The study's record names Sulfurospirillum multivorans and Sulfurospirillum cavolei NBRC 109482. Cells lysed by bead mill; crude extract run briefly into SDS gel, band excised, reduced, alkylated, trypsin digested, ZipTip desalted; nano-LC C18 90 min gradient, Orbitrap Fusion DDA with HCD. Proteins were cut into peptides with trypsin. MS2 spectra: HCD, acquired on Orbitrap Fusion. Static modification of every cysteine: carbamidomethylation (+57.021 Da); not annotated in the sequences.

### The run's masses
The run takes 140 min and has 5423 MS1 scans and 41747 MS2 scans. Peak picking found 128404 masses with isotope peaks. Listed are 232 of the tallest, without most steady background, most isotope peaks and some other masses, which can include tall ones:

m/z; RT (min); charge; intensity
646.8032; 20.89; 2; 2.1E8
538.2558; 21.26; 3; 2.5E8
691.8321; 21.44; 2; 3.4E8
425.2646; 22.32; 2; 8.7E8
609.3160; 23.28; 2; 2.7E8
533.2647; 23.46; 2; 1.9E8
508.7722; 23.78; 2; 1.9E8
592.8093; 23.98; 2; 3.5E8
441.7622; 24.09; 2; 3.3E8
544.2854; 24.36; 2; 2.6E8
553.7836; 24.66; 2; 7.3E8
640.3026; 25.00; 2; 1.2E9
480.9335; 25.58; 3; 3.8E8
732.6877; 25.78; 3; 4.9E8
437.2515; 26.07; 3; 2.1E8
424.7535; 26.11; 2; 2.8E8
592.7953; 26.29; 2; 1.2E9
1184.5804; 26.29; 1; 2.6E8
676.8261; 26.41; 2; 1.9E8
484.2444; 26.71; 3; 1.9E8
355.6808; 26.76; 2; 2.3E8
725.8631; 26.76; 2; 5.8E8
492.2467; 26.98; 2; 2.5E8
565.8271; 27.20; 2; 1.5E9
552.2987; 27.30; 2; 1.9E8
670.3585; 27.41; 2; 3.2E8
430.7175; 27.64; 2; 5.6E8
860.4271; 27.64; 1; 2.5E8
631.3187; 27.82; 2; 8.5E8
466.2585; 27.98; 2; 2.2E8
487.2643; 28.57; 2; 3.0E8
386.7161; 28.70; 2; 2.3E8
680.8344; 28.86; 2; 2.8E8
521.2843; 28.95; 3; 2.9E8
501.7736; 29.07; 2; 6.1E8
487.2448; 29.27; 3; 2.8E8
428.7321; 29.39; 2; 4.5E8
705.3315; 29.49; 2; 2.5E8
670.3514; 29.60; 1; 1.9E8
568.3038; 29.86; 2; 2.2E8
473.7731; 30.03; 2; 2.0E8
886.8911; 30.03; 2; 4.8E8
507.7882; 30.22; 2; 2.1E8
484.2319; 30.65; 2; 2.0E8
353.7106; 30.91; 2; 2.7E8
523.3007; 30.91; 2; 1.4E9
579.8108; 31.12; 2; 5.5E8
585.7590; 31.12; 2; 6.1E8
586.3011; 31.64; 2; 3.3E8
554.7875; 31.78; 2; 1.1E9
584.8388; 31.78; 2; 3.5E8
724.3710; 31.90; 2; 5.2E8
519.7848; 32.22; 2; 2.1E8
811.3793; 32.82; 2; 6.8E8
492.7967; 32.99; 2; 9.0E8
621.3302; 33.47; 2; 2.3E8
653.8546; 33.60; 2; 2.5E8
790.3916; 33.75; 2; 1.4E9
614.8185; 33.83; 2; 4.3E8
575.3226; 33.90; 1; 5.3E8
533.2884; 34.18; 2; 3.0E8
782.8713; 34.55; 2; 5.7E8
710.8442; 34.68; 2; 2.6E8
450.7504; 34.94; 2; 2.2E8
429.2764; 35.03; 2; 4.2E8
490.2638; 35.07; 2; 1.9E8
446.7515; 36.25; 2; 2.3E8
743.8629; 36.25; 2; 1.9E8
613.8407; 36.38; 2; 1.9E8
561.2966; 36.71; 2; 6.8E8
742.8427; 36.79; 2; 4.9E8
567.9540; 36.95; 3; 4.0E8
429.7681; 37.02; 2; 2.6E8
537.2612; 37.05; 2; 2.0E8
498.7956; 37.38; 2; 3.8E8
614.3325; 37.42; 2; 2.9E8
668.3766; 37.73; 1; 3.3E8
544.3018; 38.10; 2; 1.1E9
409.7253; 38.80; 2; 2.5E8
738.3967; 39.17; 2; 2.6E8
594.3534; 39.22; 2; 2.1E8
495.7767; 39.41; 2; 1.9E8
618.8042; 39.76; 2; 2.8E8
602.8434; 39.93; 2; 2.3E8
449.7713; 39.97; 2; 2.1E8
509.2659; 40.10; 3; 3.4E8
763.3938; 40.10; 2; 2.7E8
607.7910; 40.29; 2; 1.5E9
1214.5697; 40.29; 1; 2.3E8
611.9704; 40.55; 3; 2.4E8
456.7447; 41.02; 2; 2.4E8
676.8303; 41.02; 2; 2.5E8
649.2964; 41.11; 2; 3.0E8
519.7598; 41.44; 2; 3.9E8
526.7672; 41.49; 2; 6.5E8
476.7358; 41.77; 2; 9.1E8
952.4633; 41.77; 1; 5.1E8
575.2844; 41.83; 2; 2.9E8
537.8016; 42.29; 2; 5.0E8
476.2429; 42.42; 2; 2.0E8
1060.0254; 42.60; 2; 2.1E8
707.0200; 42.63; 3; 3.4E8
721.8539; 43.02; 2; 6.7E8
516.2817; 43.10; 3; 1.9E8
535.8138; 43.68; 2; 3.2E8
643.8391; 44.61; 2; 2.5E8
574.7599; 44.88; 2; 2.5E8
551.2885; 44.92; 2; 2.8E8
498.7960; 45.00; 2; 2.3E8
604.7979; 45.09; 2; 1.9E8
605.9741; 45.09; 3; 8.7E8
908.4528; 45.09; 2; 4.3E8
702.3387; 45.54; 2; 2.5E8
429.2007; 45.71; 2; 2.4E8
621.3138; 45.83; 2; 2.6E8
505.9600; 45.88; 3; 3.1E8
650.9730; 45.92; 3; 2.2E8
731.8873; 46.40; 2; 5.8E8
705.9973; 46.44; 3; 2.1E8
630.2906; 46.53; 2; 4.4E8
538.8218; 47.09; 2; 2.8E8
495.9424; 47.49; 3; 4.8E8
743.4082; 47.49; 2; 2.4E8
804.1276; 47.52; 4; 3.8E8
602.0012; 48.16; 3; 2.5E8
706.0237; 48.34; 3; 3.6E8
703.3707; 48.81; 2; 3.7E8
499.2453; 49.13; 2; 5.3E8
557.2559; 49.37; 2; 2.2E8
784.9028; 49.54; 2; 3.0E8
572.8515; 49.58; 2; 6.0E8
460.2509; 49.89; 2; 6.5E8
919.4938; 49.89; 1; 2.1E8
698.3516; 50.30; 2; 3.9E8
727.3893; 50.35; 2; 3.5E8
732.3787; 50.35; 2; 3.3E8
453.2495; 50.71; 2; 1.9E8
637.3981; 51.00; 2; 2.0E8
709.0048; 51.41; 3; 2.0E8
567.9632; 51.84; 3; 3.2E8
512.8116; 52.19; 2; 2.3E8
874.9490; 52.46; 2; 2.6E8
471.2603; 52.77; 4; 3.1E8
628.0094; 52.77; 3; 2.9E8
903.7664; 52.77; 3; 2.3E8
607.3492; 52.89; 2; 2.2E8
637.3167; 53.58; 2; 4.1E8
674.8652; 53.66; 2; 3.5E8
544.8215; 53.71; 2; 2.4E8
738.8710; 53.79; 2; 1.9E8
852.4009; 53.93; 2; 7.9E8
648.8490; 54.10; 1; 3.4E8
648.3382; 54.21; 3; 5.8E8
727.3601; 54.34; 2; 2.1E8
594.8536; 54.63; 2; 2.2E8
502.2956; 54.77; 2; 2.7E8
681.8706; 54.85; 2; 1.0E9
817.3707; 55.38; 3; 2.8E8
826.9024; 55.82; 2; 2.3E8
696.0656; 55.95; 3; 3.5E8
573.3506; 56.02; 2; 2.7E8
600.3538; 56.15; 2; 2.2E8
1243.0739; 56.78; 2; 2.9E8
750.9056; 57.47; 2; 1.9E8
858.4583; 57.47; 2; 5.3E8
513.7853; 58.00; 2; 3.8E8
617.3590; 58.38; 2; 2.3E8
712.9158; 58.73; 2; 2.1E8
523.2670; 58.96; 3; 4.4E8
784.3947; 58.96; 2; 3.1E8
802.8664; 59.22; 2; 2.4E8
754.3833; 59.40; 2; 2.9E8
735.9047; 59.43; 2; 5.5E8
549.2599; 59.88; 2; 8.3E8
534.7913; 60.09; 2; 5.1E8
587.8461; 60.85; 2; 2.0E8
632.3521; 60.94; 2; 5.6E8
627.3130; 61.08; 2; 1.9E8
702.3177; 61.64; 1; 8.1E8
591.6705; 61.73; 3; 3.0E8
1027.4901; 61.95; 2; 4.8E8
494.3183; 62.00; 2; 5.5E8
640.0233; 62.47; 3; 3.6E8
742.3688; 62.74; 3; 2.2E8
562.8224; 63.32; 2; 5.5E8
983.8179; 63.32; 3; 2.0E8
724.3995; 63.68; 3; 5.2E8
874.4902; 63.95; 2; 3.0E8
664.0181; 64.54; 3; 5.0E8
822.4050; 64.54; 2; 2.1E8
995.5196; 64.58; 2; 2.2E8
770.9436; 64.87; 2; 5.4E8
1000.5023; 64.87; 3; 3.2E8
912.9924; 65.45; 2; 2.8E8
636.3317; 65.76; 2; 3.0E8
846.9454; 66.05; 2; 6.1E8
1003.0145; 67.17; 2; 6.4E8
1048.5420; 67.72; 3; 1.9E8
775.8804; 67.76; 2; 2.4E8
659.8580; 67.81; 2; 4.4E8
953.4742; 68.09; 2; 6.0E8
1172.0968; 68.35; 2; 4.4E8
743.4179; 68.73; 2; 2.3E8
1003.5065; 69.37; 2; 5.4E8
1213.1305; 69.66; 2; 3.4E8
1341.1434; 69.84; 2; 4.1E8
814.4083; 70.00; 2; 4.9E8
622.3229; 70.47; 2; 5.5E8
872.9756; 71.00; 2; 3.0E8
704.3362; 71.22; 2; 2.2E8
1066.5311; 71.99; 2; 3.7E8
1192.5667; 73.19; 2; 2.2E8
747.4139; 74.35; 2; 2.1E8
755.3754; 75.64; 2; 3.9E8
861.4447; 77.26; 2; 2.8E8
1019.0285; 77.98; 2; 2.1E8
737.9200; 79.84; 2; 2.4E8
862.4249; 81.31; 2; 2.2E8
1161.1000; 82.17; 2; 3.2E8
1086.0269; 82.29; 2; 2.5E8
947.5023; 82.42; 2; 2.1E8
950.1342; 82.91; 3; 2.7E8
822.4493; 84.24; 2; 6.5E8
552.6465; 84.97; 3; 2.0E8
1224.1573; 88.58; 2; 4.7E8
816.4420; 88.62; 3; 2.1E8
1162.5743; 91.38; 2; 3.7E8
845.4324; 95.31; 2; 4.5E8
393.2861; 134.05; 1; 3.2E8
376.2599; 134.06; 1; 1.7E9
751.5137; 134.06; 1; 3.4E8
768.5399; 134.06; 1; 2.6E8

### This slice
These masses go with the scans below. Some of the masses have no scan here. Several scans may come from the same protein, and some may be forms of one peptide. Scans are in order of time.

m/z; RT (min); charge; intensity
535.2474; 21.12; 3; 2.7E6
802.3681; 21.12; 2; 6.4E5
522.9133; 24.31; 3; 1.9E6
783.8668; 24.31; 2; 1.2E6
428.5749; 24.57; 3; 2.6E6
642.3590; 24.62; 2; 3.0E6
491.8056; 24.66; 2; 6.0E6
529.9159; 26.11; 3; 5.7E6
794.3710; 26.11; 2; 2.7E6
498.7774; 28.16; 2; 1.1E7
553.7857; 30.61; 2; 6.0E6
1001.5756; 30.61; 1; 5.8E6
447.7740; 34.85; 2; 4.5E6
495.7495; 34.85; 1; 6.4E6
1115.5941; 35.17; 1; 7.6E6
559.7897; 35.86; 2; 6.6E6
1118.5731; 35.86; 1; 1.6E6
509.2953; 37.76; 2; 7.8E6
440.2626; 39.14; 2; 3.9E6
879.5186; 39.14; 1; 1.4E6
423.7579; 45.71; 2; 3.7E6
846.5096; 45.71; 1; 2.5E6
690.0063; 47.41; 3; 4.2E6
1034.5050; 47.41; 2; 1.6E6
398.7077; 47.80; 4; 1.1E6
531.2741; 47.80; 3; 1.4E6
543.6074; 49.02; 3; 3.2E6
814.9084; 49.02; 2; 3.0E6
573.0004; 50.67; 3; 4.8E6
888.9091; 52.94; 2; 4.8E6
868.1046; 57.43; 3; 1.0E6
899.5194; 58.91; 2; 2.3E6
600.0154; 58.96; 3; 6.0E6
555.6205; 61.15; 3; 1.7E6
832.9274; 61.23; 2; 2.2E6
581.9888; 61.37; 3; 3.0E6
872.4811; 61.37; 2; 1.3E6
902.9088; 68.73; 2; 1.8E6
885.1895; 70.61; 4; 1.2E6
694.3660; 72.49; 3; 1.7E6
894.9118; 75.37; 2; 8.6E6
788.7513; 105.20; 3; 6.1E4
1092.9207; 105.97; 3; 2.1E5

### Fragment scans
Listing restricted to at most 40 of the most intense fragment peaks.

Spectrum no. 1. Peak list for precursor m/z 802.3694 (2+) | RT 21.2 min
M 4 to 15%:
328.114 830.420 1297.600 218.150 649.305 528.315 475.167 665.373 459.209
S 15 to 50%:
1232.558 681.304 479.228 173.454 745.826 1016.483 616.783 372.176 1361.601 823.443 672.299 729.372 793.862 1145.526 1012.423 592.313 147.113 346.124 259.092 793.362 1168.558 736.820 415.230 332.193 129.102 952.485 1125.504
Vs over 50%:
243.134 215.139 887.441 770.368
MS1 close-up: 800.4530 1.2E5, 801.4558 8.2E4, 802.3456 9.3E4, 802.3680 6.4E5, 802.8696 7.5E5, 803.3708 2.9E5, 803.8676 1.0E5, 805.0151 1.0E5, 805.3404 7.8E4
Best candidate: IEESEEGTHIM[Oxidation]NAK
Assignment confidence: 99%
Other contenders: -
Fragment assignments:
  129.102 y1-18
  147.113 y1
  215.139 a2
  218.150 y2
  243.134 b2
  259.092 int. EE
  328.114 int. EES-18
  332.193 y3
  346.124 int. EES
  372.176 b3
  415.230 y4-64
  459.209 b4
  475.167 int. EESE
  479.228 y4
  528.315 y5-64
  592.313 y5
  616.783 y11^2
  649.305 y12-64^2
  665.373 y6-64
  672.299 y12-18^2
  681.304 y12^2
  729.372 y6
  736.820 y13-18^2
  745.826 y13^2
  770.368 precursor-64^2
  793.362 precursor-18^2
  793.862 precursor-18^2 isotope
  823.443 y8-64
  830.420 y7
  887.441 y8
  952.485 y9-64
  1012.423 b9
  1016.483 y9
  1125.504 b10
  1145.526 y10
  1168.558 y11-64
  1232.558 y11
  1297.600 y12-64
  1361.601 y12

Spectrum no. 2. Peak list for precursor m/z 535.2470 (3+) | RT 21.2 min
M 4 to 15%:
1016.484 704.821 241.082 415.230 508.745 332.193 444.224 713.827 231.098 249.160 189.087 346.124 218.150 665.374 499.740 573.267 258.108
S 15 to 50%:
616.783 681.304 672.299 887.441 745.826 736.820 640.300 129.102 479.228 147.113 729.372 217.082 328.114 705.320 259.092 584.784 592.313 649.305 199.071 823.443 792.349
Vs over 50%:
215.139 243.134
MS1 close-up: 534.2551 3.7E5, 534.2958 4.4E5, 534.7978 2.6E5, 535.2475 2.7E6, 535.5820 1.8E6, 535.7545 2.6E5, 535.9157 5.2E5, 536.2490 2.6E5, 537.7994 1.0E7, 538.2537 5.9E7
Same neutral mass as scan 1, at another charge and at about the same time. Recurring here: that scan's y4, y5, y6, y8, y9, y11^2, y12^2 and y13^2.
Best candidate: IEESEEGTHIM[Oxidation]NAK
Assignment confidence: 99%
Other contenders: -
Fragment assignments:
  129.102 y1-18
  147.113 y1
  189.087 int. ES-28
  199.071 int. ES-18
  215.139 a2
  217.082 int. ES
  218.150 y2
  231.098 int. EE-28
  241.082 int. EE-18
  243.134 b2
  259.092 int. EE
  328.114 int. EES-18
  332.193 y3
  346.124 int. EES
  415.230 y4-64
  444.224 y8^2
  479.228 y4
  499.740 y9-18^2
  508.745 y9^2
  573.267 y10^2
  584.784 y11-64^2
  592.313 y5
  616.783 y11^2
  649.305 y12-64^2
  665.374 y6-64
  672.299 y12-18^2
  681.304 y12^2
  713.827 y13-64^2
  729.372 y6
  736.820 y13-18^2
  745.826 y13^2
  823.443 y8-64
  887.441 y8
  1016.484 y9

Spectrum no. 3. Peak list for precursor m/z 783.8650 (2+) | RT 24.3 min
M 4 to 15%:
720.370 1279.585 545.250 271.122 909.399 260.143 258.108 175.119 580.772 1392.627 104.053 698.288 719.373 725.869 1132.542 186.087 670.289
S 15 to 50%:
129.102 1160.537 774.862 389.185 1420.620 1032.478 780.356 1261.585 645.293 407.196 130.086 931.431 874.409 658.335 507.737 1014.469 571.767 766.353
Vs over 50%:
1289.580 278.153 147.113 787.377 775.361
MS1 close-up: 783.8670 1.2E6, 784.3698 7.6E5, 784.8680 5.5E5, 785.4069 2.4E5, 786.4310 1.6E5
Best candidate: MREQLESGTQEMK
Assignment confidence: 99%
Other contenders: -
Fragment assignments:
  104.053 immonium M
  129.102 y1-18
  130.086 y1-17
  147.113 y1
  258.108 int. EQ
  260.143 y2-18
  271.122 b2-17
  278.153 y2
  389.185 y3-18
  407.196 y3
  507.737 b9-18^2
  545.250 b4
  571.767 b10-18^2
  580.772 b10^2
  645.293 b11^2
  658.335 b5
  774.862 precursor-18^2
  775.361 precursor-17^2
  780.356 y7
  787.377 b6
  874.409 b7
  909.399 y8
  931.431 b8
  1014.469 b9-18
  1032.478 b9
  1132.542 a10
  1160.537 b10
  1261.585 y11-18
  1279.585 y11
  1289.580 b11
  1392.627 a12
  1420.620 b12

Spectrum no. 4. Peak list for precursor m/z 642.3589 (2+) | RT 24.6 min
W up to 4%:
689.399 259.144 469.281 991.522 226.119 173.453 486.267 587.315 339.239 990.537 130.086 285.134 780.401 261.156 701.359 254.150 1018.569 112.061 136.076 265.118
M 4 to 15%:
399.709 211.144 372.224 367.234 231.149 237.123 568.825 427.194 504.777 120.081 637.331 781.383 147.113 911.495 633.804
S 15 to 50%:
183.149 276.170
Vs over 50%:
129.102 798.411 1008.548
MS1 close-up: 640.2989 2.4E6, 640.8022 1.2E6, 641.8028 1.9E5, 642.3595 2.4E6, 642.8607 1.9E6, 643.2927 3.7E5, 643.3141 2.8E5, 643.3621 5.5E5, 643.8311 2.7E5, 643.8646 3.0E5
Best candidate: FKPIPNTNPQK
Assignment confidence: 99%
Other contenders: -
Fragment assignments:
  120.081 immonium F
  129.102 y1-18
  130.086 y1-17
  147.113 y1
  183.149 int. PI-28
  211.144 int. PI
  226.119 int. PQ
  259.144 b2-17
  276.170 b2
  339.239 int. KPI
  372.224 y3
  399.709 y7^2
  427.194 int. PNTN
  469.281 b4-17
  486.267 y4
  504.777 y9^2
  568.825 y10^2
  587.315 y5
  637.331 int. PIPNTN
  701.359 y6
  780.401 y7-18
  781.383 y7-17
  798.411 y7
  911.495 y8
  990.537 y9-18
  1008.548 y9

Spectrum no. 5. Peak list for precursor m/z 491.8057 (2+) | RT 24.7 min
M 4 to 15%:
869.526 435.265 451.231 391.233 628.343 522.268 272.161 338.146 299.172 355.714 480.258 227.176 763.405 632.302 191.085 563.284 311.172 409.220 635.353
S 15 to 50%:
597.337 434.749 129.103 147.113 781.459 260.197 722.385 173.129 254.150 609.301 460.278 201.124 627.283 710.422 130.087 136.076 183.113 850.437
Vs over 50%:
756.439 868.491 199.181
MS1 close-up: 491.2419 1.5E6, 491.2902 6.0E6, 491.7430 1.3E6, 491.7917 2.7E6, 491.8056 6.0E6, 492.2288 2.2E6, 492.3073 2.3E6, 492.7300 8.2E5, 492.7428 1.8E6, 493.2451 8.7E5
Best candidate: IIGIRPGEK
Assignment confidence: 90%
Other contenders: -
Fragment assignments:
  129.103 y1-18
  130.087 y1-17
  147.113 y1
  199.181 a2
  227.176 b2
  435.265 y8^2
  756.439 y7
  869.526 y8
Likely interfering peptide: ISALHAEIK [z=2] - b2 201.124, y2 260.197, b3 272.161, y4 460.278, y5 597.337, y6 710.422, b7 722.385, y7 781.459, y8 868.491

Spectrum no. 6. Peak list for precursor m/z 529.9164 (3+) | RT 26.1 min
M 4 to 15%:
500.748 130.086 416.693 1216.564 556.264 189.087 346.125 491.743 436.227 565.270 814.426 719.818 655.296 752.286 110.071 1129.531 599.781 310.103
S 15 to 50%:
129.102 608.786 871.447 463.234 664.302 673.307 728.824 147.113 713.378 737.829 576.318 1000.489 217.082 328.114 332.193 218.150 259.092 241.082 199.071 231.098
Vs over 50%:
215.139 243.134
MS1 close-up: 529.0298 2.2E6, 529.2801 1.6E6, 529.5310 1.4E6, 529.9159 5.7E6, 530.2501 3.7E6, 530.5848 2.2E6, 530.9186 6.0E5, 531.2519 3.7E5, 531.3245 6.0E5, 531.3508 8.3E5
Compared with scan 2, the neutral mass is about 15.99 Da lighter. Recurring here: that scan's b2, y1, y2 and y3. Moved by the same mass, divided by the ion's charge: scan 2's y4 to 463.234, y5 to 576.318, y6 to 713.378, y8 to 871.447, y8^2 to 436.227.
Best candidate: IEESEEGTHIMNAK
Assignment confidence: 99%
Other contenders: -
Fragment assignments:
  110.071 immonium H
  129.102 y1-18
  130.086 y1-17
  147.113 y1
  189.087 int. ES-28
  199.071 int. ES-18
  215.139 a2
  217.082 int. ES
  218.150 y2
  231.098 int. EE-28
  241.082 int. EE-18
  243.134 b2
  259.092 int. EE
  328.114 int. EES-18
  332.193 y3
  346.125 int. EES
  436.227 y8^2
  463.234 y4
  491.743 y9-18^2
  500.748 y9^2
  556.264 y10-18^2
  565.270 y10^2
  576.318 y5
  599.781 y11-18^2
  608.786 y11^2
  664.302 y12-18^2
  673.307 y12^2
  713.378 y6
  728.824 y13-18^2
  737.829 y13^2
  814.426 y7
  871.447 y8
  1000.489 y9
  1129.531 y10
  1216.564 y11

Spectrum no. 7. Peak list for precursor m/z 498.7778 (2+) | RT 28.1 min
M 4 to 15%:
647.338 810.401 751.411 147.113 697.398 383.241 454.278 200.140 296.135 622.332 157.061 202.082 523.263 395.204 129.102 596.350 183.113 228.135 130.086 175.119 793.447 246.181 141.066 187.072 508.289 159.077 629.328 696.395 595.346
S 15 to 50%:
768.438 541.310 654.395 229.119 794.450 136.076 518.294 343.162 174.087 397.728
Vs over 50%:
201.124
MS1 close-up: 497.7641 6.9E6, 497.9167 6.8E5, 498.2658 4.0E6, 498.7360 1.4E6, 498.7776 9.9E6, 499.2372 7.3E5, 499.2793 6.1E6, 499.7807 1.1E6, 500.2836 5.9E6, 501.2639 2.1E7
Best candidate: DLNLSAHVK
Assignment confidence: 99%
Other contenders: -
Fragment assignments:
  129.102 y1-18
  130.086 y1-17
  141.066 int. SA-18
  147.113 y1
  159.077 int. SA
  200.140 int. LN-28
  201.124 a2
  228.135 int. LN
  229.119 b2
  246.181 y2
  296.135 int. SAH
  343.162 b3
  383.241 y3
  395.204 int. SAHV
  454.278 y4
  541.310 y5
  654.395 y6
  751.411 y7-17
  768.438 y7

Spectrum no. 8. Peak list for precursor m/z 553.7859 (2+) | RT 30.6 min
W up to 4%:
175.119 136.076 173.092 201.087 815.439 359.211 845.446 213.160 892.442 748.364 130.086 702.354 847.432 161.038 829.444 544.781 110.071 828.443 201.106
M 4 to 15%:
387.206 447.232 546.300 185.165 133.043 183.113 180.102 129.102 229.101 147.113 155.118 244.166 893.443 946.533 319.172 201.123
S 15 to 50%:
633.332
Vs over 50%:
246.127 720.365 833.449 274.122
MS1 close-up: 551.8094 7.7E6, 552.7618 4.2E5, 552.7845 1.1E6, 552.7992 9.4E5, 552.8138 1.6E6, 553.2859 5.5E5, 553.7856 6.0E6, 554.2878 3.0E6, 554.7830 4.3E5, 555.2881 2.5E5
Best candidate: CLISSVQSGR
Assignment confidence: 99%
Other contenders: -
Fragment assignments:
  133.043 a1
  175.119 y1
  183.113 int. IS-18
  201.123 int. IS
  246.127 a2
  274.122 b2
  319.172 y3
  359.211 a3
  387.206 b3
  447.232 y4
  544.781 precursor-18^2
  546.300 y5
  633.332 y6
  702.354 y7-18
  720.365 y7
  815.439 y8-18
  833.449 y8
  946.533 y9

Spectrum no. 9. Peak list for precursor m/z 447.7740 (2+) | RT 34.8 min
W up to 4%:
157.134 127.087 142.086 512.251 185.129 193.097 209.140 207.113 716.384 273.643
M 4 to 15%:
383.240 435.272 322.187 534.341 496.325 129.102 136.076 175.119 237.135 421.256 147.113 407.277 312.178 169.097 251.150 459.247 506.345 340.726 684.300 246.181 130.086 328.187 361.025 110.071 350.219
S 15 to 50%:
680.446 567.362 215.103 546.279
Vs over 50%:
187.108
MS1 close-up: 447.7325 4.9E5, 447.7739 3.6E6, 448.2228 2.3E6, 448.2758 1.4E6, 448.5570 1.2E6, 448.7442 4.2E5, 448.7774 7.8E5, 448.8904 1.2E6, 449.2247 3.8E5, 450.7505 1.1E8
Best candidate: DVLALHVK
Assignment confidence: 99%
Other contenders: -
Fragment assignments:
  110.071 immonium H
  129.102 y1-18
  130.086 y1-17
  147.113 y1
  157.134 int. LA-28
  185.129 int. LA
  187.108 a2
  209.140 int. HV-28
  215.103 b2
  237.135 int. HV
  246.181 y2
  251.150 int. LH
  322.187 int. ALH
  328.187 b3
  340.726 y6^2
  350.219 int. LHV
  383.240 y3
  421.256 int. ALHV
  435.272 int. LALH
  496.325 y4
  567.362 y5
  680.446 y6
Likely interfering peptide: KGYYDGISFHR [z=3] - y1 175.119, y2 312.178, y3 459.247, b4 512.251, y4 546.279, b6 684.300, y6 716.384

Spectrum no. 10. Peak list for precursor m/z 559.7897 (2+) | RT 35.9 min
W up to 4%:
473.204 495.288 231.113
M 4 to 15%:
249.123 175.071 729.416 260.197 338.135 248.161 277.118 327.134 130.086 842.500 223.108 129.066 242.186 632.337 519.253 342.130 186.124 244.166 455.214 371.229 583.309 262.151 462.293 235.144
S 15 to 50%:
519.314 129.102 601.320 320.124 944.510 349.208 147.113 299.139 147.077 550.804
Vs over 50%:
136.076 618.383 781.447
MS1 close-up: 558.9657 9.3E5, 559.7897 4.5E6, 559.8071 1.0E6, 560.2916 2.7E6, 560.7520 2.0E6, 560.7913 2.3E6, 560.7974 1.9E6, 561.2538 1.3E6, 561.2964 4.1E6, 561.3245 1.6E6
Best candidate: SSYYVGITTK
Assignment confidence: 99%
Other contenders: -
Fragment assignments:
  129.102 y1-18
  130.086 y1-17
  136.076 immonium Y
  147.077 a2
  147.113 y1
  175.071 b2
  248.161 y2
  299.139 int. YY-28
  320.124 b3-18
  327.134 int. YY
  338.135 b3
  349.208 y3
  371.229 int. VGIT
  462.293 y4
  519.314 y5
  618.383 y6
  781.447 y7
  944.510 y8

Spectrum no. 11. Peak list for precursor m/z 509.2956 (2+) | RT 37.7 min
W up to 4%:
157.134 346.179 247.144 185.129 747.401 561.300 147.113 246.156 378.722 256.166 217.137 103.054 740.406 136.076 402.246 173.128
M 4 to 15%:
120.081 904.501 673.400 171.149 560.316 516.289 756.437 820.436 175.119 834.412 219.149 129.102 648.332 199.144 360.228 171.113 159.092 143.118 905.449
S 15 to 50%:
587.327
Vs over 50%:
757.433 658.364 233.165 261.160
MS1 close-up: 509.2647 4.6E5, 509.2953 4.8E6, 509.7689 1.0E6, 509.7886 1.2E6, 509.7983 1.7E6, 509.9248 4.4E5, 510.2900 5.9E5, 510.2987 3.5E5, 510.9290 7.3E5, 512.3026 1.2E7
Best candidate: LFVAANNIR
Assignment confidence: 99%
Other contenders: -
Fragment assignments:
  120.081 immonium F
  143.118 int. VA-28
  171.113 int. VA
  175.119 y1
  219.149 int. FV-28
  233.165 a2
  247.144 int. FV
  261.160 b2
  360.228 b3
  402.246 y3
  516.289 y4
  587.327 y5
  658.364 y6
  740.406 y7-17
  757.433 y7
  904.501 y8

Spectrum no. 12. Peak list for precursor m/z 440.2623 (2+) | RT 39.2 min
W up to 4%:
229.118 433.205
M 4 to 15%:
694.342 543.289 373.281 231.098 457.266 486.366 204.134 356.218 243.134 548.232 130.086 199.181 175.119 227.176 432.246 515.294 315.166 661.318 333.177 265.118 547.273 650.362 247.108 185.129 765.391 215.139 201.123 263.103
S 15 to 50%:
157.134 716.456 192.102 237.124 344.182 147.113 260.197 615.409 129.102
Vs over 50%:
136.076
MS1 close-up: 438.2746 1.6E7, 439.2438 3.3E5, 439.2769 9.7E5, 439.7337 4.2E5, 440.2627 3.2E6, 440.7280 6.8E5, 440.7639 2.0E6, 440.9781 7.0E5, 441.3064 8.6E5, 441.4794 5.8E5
Best candidate: YTEILLK
Assignment confidence: 99%
Other contenders: -
Fragment assignments:
  129.102 y1-18
  130.086 y1-17
  136.076 immonium Y
  147.113 y1
  199.181 int. IL-28
  215.139 int. EI-28
  227.176 int. IL
  231.098 int. TE
  237.124 a2
  243.134 int. EI
  247.108 b2-18
  260.197 y2
  265.118 b2
  344.182 int. TEI
  356.218 int. EIL
  373.281 y3
  457.266 int. TEIL
  486.366 y4
  615.409 y5
  716.456 y6
Likely interfering peptide: AIFDVEGK [z=2] - b2 185.129, y2 204.134, y3 333.177, y4 432.246, y5 547.273, y6 694.342

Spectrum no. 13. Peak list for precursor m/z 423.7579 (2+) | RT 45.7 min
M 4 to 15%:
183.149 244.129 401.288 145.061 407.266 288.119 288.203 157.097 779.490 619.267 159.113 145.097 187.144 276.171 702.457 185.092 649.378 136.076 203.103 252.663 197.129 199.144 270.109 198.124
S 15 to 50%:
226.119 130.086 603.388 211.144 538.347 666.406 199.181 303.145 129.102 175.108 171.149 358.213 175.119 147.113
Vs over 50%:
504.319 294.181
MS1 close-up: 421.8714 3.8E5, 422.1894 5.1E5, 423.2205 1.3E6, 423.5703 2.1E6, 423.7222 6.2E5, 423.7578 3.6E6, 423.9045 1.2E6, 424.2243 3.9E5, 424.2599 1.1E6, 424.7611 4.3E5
Best candidate: GSVVPLFK
Assignment confidence: 99%
Other contenders: -
Fragment assignments:
  129.102 y1-18
  130.086 y1-17
  145.061 b2
  147.113 y1
  171.149 int. VV-28
  183.149 int. PL-28
  197.129 int. VP
  199.144 int. VV
  211.144 int. PL
  226.119 b3-18
  244.129 b3
  252.663 y4^2
  276.171 y2-18
  294.181 y2
  358.213 int. PLF
  407.266 y3
  504.319 y4
  603.388 y5
  702.457 y6

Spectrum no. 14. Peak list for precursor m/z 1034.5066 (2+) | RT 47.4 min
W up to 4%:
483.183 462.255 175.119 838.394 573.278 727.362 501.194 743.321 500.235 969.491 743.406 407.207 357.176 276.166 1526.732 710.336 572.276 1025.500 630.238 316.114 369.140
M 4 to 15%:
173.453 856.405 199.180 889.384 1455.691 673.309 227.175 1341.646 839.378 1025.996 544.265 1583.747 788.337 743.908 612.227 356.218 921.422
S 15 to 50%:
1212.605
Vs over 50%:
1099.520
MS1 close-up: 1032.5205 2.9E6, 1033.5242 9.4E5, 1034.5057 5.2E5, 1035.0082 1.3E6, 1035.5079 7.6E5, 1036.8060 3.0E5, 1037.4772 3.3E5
Best candidate: LIEEGANELPITDEHMTR
Assignment confidence: 99%
Other contenders: -
Fragment assignments:
  175.119 y1
  199.180 a2
  227.175 b2
  276.166 y2
  316.114 int. EEG
  356.218 b3
  357.176 int. NEL
  407.207 y3
  483.183 int. TDEH
  544.265 y4
  673.309 y5
  710.336 b7-17
  727.362 b7
  788.337 y6
  838.394 b8-18
  839.378 b8-17
  856.405 b8
  889.384 y7
  921.422 y16^2
  969.491 b9
  1025.500 precursor-18^2
  1025.996 precursor-17^2
  1099.520 y9
  1212.605 y10
  1341.646 y11
  1455.691 y12
  1526.732 y13
  1583.747 y14

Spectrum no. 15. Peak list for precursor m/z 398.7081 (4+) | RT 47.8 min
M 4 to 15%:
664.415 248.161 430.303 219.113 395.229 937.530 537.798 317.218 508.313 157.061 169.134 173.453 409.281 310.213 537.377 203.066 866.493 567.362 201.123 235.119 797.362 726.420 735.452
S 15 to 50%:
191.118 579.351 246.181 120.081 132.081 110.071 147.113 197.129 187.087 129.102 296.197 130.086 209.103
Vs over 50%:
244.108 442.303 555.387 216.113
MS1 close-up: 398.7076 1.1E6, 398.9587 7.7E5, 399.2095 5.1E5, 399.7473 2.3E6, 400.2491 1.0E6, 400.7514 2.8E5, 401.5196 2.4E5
Best candidate: MSDLAHAMAPHLGIK
Assignment confidence: 99%
Other contenders: -
Fragment assignments:
  110.071 immonium H
  129.102 y1-18
  130.086 y1-17
  147.113 y1
  317.218 y3
  430.303 y4
  537.798 y10^2
  567.362 y5
  664.415 y6
  735.452 y7
  866.493 y8
  937.530 y9
Likely interfering peptide: AFALFTK [z=2] - b2 219.113, y2 248.161, y3 395.229, y4 508.313, y5 579.351, y6 726.420

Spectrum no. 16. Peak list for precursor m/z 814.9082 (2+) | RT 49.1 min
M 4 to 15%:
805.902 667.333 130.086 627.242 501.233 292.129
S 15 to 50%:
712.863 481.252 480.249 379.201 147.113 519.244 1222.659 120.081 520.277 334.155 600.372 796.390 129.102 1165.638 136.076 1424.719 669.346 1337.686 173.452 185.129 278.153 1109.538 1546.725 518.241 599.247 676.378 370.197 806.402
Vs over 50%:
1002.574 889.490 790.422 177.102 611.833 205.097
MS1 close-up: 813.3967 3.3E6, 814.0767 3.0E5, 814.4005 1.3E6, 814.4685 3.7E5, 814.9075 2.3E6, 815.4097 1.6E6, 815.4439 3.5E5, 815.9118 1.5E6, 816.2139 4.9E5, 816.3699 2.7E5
Best candidate: GFSDGYLVNRPFEK
Assignment confidence: 99%
Other contenders: -
Fragment assignments:
  120.081 immonium F
  129.102 y1-18
  130.086 y1-17
  136.076 immonium Y
  147.113 y1
  177.102 a2
  205.097 b2
  292.129 b3
  520.277 y4
  599.247 a6
  611.833 y10^2
  627.242 b6
  669.346 y11^2
  676.378 y5
  712.863 y12^2
  790.422 y6
  805.902 precursor-18^2
  806.402 precursor-17^2
  889.490 y7
  1002.574 y8
  1109.538 b10
  1165.638 y9
  1222.659 y10
  1337.686 y11
  1424.719 y12

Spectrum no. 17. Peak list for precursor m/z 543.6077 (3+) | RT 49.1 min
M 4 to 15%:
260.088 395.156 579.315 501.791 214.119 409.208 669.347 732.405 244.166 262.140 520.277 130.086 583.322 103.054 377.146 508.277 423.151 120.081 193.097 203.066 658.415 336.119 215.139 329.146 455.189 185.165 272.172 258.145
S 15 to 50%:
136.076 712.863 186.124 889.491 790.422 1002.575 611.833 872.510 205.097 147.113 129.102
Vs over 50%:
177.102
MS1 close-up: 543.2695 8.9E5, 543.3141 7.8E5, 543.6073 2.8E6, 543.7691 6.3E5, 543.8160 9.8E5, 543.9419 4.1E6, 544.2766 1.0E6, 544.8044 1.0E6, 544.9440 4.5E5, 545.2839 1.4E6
Same neutral mass as scan 16, in a different charge state and at about the same time. Recurring here: scan 16's y1, y4, y6, y7, y8, y10^2, y11^2 and y12^2.
Best candidate: GFSDGYLVNRPFEK
Assignment confidence: 99%
Other contenders: -
Fragment assignments:
  120.081 immonium F
  129.102 y1-18
  130.086 y1-17
  136.076 immonium Y
  147.113 y1
  177.102 a2
  186.124 int. VN-28
  203.066 int. SD
  205.097 b2
  214.119 int. VN
  258.145 y2-18
  260.088 int. SDG
  336.119 int. DGY
  423.151 int. SDGY
  501.791 y8^2
  520.277 y4
  583.322 y9^2
  611.833 y10^2
  669.347 y11^2
  712.863 y12^2
  790.422 y6
  889.491 y7
  1002.575 y8

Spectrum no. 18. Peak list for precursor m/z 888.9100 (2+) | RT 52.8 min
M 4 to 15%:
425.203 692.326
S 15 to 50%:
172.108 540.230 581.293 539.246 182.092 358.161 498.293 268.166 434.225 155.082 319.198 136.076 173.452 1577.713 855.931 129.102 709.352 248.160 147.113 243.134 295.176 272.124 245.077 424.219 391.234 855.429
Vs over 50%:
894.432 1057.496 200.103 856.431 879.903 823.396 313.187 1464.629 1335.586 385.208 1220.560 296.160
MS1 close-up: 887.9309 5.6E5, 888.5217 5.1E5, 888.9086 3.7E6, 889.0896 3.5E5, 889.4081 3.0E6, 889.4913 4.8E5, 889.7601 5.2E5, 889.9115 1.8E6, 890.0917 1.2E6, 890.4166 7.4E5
Best candidate: QAIEDYYANQFDATK
Assignment confidence: 99%
Other contenders: -
Fragment assignments:
  129.102 y1-18
  136.076 immonium Y
  147.113 y1
  172.108 a2
  182.092 b2-18
  200.103 b2
  243.134 int. IE
  245.077 int. ED
  248.160 y2
  295.176 b3-18
  296.160 b3-17
  313.187 b3
  319.198 y3
  358.161 int. IED
  424.219 b4-18
  425.203 b4-17
  434.225 y4
  539.246 b5-18
  540.230 b5-17
  581.293 y5
  692.326 y6-17
  709.352 y6
  823.396 y7
  879.903 precursor-18^2
  894.432 y8
  1057.496 y9
  1220.560 y10
  1335.586 y11
  1464.629 y12
  1577.713 y13

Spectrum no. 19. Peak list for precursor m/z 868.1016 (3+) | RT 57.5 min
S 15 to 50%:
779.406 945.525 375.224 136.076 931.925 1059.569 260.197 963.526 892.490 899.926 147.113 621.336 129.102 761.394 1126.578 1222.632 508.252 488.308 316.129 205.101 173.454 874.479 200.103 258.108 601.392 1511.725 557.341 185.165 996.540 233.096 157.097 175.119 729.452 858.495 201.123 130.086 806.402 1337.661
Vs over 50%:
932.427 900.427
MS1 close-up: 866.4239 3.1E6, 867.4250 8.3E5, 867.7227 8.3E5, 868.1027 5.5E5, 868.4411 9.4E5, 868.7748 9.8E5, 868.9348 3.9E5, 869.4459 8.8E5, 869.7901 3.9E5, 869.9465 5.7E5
Best candidate: IEHQIGTIAQSSDYNSEQLLDIK
Assignment confidence: 99%
Other contenders: -
Fragment assignments:
  129.102 y1-18
  130.086 y1-17
  136.076 immonium Y
  147.113 y1
  200.103 int. AQ
  258.108 int. EQ
  260.197 y2
  375.224 y3
  488.308 y4
  508.252 b4
  601.392 y5
  621.336 b5
  729.452 y6
  761.394 b7-18
  779.406 b7
  858.495 y7
  874.479 b8-18
  892.490 b8
  945.525 y8
  963.526 b9
  1059.569 y9
  1222.632 y10
  1337.661 y11
  1511.725 y13

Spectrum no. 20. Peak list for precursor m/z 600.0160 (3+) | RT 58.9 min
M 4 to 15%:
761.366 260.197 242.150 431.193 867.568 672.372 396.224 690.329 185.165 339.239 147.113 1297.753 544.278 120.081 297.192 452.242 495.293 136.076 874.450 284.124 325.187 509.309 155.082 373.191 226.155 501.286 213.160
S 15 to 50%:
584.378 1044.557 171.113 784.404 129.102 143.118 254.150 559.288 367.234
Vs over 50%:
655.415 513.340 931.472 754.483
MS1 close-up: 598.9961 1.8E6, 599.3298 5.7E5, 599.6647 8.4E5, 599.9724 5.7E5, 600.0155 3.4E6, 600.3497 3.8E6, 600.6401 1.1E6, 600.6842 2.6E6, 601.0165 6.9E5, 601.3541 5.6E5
Best candidate: VAAMKPDAFIVAAPGVIK
Assignment confidence: 99%
Other contenders: -
Fragment assignments:
  120.081 immonium F
  129.102 y1-18
  143.118 a2
  147.113 y1
  155.082 int. PG
  171.113 b2
  185.165 int. IV-28
  213.160 int. IV
  226.155 int. KP
  242.150 b3
  254.150 int. PGV
  260.197 y2
  284.124 int. PDA
  325.187 int. APGV
  367.234 int. PGVI
  373.191 b4
  431.193 int. PDAF
  501.286 b5
  513.340 y5
  544.278 int. PDAFI
  584.378 y6
  655.415 y7
  754.483 y8
  784.404 b8
  867.568 y9
  931.472 b9
  1044.557 b10
  1297.753 y13

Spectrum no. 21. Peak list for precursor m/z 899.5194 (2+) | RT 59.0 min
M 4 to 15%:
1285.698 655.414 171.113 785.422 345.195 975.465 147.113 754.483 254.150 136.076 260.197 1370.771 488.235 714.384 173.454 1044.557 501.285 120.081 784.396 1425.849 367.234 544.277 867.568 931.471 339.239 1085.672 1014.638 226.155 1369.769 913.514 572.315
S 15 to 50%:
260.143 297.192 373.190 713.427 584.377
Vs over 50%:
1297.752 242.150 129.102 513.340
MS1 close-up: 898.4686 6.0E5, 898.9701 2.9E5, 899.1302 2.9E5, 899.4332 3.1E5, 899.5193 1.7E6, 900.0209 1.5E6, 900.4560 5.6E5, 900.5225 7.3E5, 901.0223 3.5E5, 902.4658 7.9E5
The same neutral mass as scan 20, at another charge and at about the same time. Shared peaks include scan 20's y1, y2, y5, y6, y7, y8, y9 and y13.
Best candidate: VAAMKPDAFIVAAPGVIK
Assignment confidence: 99%
Other contenders: -
Fragment assignments:
  120.081 immonium F
  129.102 y1-18
  147.113 y1
  171.113 b2
  226.155 int. KP
  242.150 b3
  254.150 int. PGV
  260.143 int. MK
  260.197 y2
  345.195 a4
  367.234 int. PGVI
  373.190 b4
  501.285 b5
  513.340 y5
  544.277 int. PDAFI
  572.315 b11^2
  584.377 y6
  655.414 y7
  713.427 y14^2
  754.483 y8
  784.396 b8
  867.568 y9
  931.471 b9
  1014.638 y10
  1044.557 b10
  1085.672 y11
  1285.698 b13
  1297.752 y13
  1425.849 y14

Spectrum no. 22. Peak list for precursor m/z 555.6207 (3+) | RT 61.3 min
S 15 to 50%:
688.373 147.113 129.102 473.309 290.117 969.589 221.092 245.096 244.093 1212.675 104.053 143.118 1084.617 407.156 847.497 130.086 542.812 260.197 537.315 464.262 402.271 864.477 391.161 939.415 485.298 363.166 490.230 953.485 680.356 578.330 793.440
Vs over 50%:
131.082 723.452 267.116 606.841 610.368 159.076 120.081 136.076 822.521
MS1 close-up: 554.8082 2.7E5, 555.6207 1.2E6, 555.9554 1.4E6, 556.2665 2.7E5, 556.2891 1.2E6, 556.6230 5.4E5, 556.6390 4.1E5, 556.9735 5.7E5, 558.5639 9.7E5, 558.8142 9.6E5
Best candidate: SAMYGADFVIHAAALK
Assignment confidence: 99%
Other contenders: -
Fragment assignments:
  104.053 immonium M
  120.081 immonium F
  129.102 y1-18
  130.086 y1-17
  131.082 a2
  136.076 immonium Y
  147.113 y1
  159.076 b2
  221.092 int. YG
  244.093 int. GAD
  260.197 y2
  290.117 b3
  391.161 int. GADF
  402.271 y4
  407.156 int. YGAD
  473.309 y5
  485.298 y9^2
  542.812 y10^2
  578.330 y11^2
  606.841 y12^2
  610.368 y6
  688.373 y13^2
  723.452 y7
  822.521 y8
  969.589 y9
  1084.617 y10
  1212.675 y12

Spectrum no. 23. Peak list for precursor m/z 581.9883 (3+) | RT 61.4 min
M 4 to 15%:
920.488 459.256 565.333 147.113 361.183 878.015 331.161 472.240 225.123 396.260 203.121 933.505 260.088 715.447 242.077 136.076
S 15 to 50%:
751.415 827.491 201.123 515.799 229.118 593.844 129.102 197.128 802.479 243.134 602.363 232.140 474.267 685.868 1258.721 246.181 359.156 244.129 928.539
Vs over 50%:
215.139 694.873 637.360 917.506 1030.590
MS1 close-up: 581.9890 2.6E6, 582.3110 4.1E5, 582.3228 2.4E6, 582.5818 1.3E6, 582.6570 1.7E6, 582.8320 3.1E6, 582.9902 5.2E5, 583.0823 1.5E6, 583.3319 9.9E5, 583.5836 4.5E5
Best candidate: EILDSGVIDSLKIEGR
Assignment confidence: 99%
Other contenders: -
Fragment assignments:
  201.123 int. SL
  215.139 a2
  225.123 b2-18
  229.118 int. LD
  232.140 y2
  242.077 int. DSG-18
  243.134 b2
  244.129 int. SGV
  260.088 int. DSG
  359.156 int. DSGV
  361.183 y3
  459.256 y8^2
  474.267 y4
  515.799 y9^2
  565.333 y10^2
  593.844 y11^2
  602.363 y5
  637.360 y12^2
  685.868 y13-18^2
  694.873 y13^2
  715.447 y6
  751.415 y14^2
  802.479 y7
  917.506 y8
  1030.590 y9

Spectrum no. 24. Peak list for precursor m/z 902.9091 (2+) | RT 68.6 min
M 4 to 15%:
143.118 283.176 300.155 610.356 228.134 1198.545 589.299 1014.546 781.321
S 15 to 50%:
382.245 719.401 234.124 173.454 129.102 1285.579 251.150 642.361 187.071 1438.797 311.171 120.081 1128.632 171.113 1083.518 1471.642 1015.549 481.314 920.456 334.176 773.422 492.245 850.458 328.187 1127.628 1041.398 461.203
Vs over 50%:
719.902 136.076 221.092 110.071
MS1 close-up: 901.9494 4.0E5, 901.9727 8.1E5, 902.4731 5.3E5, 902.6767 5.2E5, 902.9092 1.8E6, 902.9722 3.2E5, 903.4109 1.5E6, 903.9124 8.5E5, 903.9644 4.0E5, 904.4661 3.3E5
Best candidate: YGLGESDYM[Oxidation]YEVHIL
Assignment confidence: 99%
Other contenders: -
Fragment assignments:
  110.071 immonium H
  136.076 immonium Y
  221.092 b2
  228.134 int. GLG
  300.155 int. LGE
  334.176 b3
  382.245 y3
  481.314 y4
  610.356 y5
  773.422 y6
  920.456 y7
  1083.518 y8
  1198.545 y9
  1285.579 y10
  1471.642 y12

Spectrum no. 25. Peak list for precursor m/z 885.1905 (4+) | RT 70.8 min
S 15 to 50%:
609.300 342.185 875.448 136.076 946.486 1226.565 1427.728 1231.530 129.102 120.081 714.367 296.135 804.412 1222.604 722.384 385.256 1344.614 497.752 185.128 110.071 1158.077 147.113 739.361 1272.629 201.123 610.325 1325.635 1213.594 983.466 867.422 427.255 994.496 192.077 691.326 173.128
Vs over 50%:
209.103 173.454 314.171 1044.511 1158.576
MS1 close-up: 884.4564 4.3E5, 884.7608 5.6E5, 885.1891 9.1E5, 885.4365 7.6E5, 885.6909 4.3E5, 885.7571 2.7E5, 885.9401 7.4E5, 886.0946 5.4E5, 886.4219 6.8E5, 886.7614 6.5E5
Best candidate: AHSIAEISNATQNIFEHVHLVSSNAQEASSFAK
Assignment confidence: 90%
Other contenders: -
Fragment assignments:
  110.071 immonium H
  120.081 immonium F
  129.102 y1-18
  147.113 y1
  185.128 int. IA
  201.123 y2-17
  209.103 b2
  296.135 b3
  314.171 int. IAE
  427.255 int. IAEI
  497.752 b10^2
  609.300 b6
  610.325 y6
  722.384 b7
  739.361 y7
  867.422 y8
  994.496 b10
  1044.511 y19^2
  1158.077 y21^2
  1158.576 y21^2 isotope
  1213.594 y22-17^2
  1226.565 y12
  1272.629 y23^2
  1325.635 y13
Likely interfering peptide: SKGFGFVEMPNDSEALAAIEATNEK [z=3] - y6 691.326, y7 804.412, y8 875.448, y9 946.486, b9 983.466

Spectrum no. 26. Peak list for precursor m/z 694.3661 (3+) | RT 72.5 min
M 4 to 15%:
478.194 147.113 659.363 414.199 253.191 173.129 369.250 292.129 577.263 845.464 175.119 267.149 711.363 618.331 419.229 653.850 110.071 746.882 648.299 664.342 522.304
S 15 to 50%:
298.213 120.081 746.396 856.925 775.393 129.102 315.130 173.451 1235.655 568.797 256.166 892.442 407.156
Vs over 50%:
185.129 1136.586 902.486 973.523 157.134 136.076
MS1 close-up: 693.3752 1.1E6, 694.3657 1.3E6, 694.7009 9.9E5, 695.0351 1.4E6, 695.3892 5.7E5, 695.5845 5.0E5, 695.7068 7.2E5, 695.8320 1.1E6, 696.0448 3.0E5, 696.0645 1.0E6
Best candidate: IALAYGADAVYAGVSHFSLR
Assignment confidence: 99%
Other contenders: -
Fragment assignments:
  110.071 immonium H
  120.081 immonium F
  136.076 immonium Y
  157.134 a2
  175.119 y1
  185.129 b2
  256.166 int. ALA
  292.129 int. AYG
  298.213 b3
  315.130 int. GADA
  369.250 b4
  407.156 int. YGAD
  419.229 int. ALAY
  522.304 y4
  568.797 y10^2
  618.331 y11^2
  653.850 y12^2
  659.363 y5
  711.363 y13^2
  746.396 y6
  746.882 y14^2
  775.393 b8
  845.464 y7
  856.925 y16^2
  892.442 y17^2
  902.486 y8
  973.523 y9
  1136.586 y10
  1235.655 y11

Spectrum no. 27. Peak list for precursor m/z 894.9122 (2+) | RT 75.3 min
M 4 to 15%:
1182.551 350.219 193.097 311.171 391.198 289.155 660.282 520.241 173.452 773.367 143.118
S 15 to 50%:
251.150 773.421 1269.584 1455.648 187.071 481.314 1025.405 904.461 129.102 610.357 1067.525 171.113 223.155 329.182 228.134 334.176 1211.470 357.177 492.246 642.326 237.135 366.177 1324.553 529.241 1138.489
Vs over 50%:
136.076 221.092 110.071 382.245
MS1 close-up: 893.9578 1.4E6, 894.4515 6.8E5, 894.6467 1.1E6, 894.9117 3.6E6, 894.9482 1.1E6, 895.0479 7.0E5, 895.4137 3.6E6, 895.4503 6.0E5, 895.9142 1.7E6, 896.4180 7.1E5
Compared with scan 24, this peptide measures about 15.99 Da lighter. Recurring here: scan 24's b2, b3, y3, y4, y5 and y6. Moved by the same mass: scan 24's y7 to 904.461, y8 to 1067.525, y9 to 1182.551, y10 to 1269.584, y12 to 1455.648.
Best candidate: YGLGESDYMYEVHIL
Assignment confidence: 99%
Other contenders: -
Fragment assignments:
  110.071 immonium H
  136.076 immonium Y
  143.118 int. GL-28
  171.113 int. GL
  187.071 int. GE
  193.097 a2
  221.092 b2
  223.155 int. HI-28
  228.134 int. GLG
  237.135 int. VH
  251.150 int. HI
  334.176 b3
  350.219 int. VHI
  357.177 int. GLGE
  366.177 int. EVH
  382.245 y3
  391.198 b4
  481.314 y4
  492.246 a5
  520.241 b5
  529.241 int. YEVH
  610.357 y5
  773.421 y6
  904.461 y7
  1067.525 y8
  1182.551 y9
  1269.584 y10
  1455.648 y12

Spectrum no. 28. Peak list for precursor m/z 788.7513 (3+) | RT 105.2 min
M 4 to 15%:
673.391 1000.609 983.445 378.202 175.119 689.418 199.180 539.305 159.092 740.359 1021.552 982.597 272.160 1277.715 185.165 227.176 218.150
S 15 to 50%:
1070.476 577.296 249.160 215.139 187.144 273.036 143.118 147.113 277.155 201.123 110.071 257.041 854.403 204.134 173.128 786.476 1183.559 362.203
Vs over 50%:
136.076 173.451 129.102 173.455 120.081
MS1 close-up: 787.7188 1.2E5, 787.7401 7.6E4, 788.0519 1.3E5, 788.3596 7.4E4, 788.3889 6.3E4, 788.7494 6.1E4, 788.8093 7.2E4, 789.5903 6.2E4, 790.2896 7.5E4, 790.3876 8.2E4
Best candidate: IYTLVTLLTYLSENYSQSAGK
Assignment confidence: 99%
Other contenders: -
Fragment assignments:
  129.102 y1-18
  136.076 immonium Y
  147.113 y1
  173.128 int. VT-28
  187.144 int. TL-28
  199.180 int. LL-28
  201.123 int. VT
  204.134 y2
  215.139 int. TL
  227.176 int. LL
  249.160 a2
  277.155 b2
  362.203 y4
  378.202 b3
  577.296 y6
  673.391 b6-18
  740.359 y7
  786.476 b7-18
  854.403 y8
  983.445 y9
  1000.609 b9-18
  1070.476 y10
  1183.559 y11

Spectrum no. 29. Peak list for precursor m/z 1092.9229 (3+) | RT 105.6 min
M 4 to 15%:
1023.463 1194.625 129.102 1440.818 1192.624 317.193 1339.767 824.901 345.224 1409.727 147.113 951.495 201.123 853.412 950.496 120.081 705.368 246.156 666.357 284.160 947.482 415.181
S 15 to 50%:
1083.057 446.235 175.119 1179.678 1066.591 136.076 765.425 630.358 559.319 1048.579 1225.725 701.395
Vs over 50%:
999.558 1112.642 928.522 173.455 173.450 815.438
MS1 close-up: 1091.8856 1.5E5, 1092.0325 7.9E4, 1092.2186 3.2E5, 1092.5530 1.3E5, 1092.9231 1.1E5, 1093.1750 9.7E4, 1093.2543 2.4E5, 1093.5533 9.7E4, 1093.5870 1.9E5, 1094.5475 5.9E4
Best candidate: SITIHNVTTVIDDIADQTNLLALNAAIEAAR
Assignment confidence: 99%
Other contenders: -
Fragment assignments:
  175.119 y1
  201.123 b2
  246.156 y2
  284.160 b3-18
  317.193 y3
  415.181 int. DDIA
  446.235 y4
  559.319 y5
  630.358 y6
  666.357 b6
  701.395 y7
  705.368 b13^2
  765.425 b7
  815.438 y8
  928.522 y9
  950.496 b9-17
  951.495 b9-17 isotope
  999.558 y10
  1048.579 b10-18
  1066.591 b10
  1083.057 b20^2
  1112.642 y11
  1179.678 b11
  1225.725 y12
  1339.767 y13
  1409.727 b13
  1440.818 y14

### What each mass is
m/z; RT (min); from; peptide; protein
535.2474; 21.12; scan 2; IEESEEGTHIM[Oxidation]NAK; Peptidase, U32 family (A0AA86APS6)
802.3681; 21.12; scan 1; IEESEEGTHIM[Oxidation]NAK; Peptidase, U32 family (A0AA86APS6)
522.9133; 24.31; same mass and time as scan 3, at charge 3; MREQLESGTQEMK; Methyl-accepting chemotaxis protein (A0AA86DY75)
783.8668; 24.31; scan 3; MREQLESGTQEMK; Methyl-accepting chemotaxis protein (A0AA86DY75)
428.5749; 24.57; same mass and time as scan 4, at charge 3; FKPIPNTNPQK; Methyl-accepting chemotaxis protein (A0AA86DY75)
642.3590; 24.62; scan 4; FKPIPNTNPQK; Methyl-accepting chemotaxis protein (A0AA86DY75)
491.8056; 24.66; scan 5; IIGIRPGEK; pseB
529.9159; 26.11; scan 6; IEESEEGTHIMNAK; Peptidase, U32 family (A0AA86APS6)
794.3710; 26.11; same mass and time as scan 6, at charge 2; IEESEEGTHIMNAK; Peptidase, U32 family (A0AA86APS6)
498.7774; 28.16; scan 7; DLNLSAHVK; Peptidase, U32 family (A0AA86APS6)
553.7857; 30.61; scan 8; CLISSVQSGR; Peptidase, U32 family (A0AA86APS6)
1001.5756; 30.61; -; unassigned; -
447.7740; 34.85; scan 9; DVLALHVK; Peptidase, U32 family (A0AA86APS6)
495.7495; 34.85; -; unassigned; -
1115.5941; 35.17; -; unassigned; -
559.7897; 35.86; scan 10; SSYYVGITTK; Peptidase, U32 family (A0AA86APS6)
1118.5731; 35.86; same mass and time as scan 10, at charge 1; SSYYVGITTK; Peptidase, U32 family (A0AA86APS6)
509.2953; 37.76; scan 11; LFVAANNIR; pseB
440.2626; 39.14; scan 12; YTEILLK; pseB
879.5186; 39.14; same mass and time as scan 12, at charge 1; YTEILLK; pseB
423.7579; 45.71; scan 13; GSVVPLFK; pseB
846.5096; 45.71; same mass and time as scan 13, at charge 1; GSVVPLFK; pseB
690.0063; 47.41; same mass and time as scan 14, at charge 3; LIEEGANELPITDEHMTR; pseB
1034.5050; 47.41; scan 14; LIEEGANELPITDEHMTR; pseB
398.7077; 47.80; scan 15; MSDLAHAMAPHLGIK; pseB
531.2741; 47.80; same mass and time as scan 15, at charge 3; MSDLAHAMAPHLGIK; pseB
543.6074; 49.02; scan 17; GFSDGYLVNRPFEK; Peptidase, U32 family (A0AA86APS6)
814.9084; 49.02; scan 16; GFSDGYLVNRPFEK; Peptidase, U32 family (A0AA86APS6)
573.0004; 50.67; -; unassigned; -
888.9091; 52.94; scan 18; QAIEDYYANQFDATK; Peptidase, U32 family (A0AA86APS6)
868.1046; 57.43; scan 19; IEHQIGTIAQSSDYNSEQLLDIK; Methyl-accepting chemotaxis protein (A0AA86DY75)
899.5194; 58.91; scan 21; VAAMKPDAFIVAAPGVIK; Peptidase, U32 family (A0AA86APS6)
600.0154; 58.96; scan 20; VAAMKPDAFIVAAPGVIK; Peptidase, U32 family (A0AA86APS6)
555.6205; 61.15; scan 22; SAMYGADFVIHAAALK; pseB
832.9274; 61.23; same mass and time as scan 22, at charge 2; SAMYGADFVIHAAALK; pseB
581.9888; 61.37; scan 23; EILDSGVIDSLKIEGR; Peptidase, U32 family (A0AA86APS6)
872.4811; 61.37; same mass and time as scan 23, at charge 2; EILDSGVIDSLKIEGR; Peptidase, U32 family (A0AA86APS6)
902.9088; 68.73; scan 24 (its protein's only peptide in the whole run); YGLGESDYM[Oxidation]YEVHIL; HP0268 domain-containing protein (A0AA86AJV8) (rests on one peptide)
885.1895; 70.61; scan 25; AHSIAEISNATQNIFEHVHLVSSNAQEASSFAK; Methyl-accepting chemotaxis protein (A0AA86DY75)
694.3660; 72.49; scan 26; IALAYGADAVYAGVSHFSLR; Peptidase, U32 family (A0AA86APS6)
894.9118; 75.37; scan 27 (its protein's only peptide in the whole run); YGLGESDYMYEVHIL; HP0268 domain-containing protein (A0AA86AJV8) (rests on one peptide)
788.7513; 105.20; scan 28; IYTLVTLLTYLSENYSQSAGK; Methyl-accepting chemotaxis protein (A0AA86DY75)
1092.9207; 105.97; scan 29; SITIHNVTTVIDDIADQTNLLALNAAIEAAR; Methyl-accepting chemotaxis protein (A0AA86DY75)

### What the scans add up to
- Scans 1, 2, 6, 7, 8, 9, 10, 16, 17, 18, 20, 21, 23 and 26: 10 peptides of Peptidase, U32 family (SMUL_2299, A0AA86APS6). These scans cover residues 18-37, 86-103, 178-187, 217-255, 258-267, 271-285, 297-310 and 342-349 of its 421 residues.
- Scans 3, 4, 19, 25, 28 and 29: 6 peptides of Methyl-accepting chemotaxis protein (SMUL_0097, A0AA86DY75). These scans cover residues 98-118, 141-173, 214-244, 322-344, 350-362 and 428-438 of its 556 residues.
- Scans 5, 11, 12, 13, 14, 15 and 22: 7 peptides of UDP-N-acetylglucosamine 4,6-dehydratase (pseB, A0AA86ARF8). These scans cover residues 20-26, 70-85, 145-153, 173-180, 182-199 and 233-256 of its 329 residues.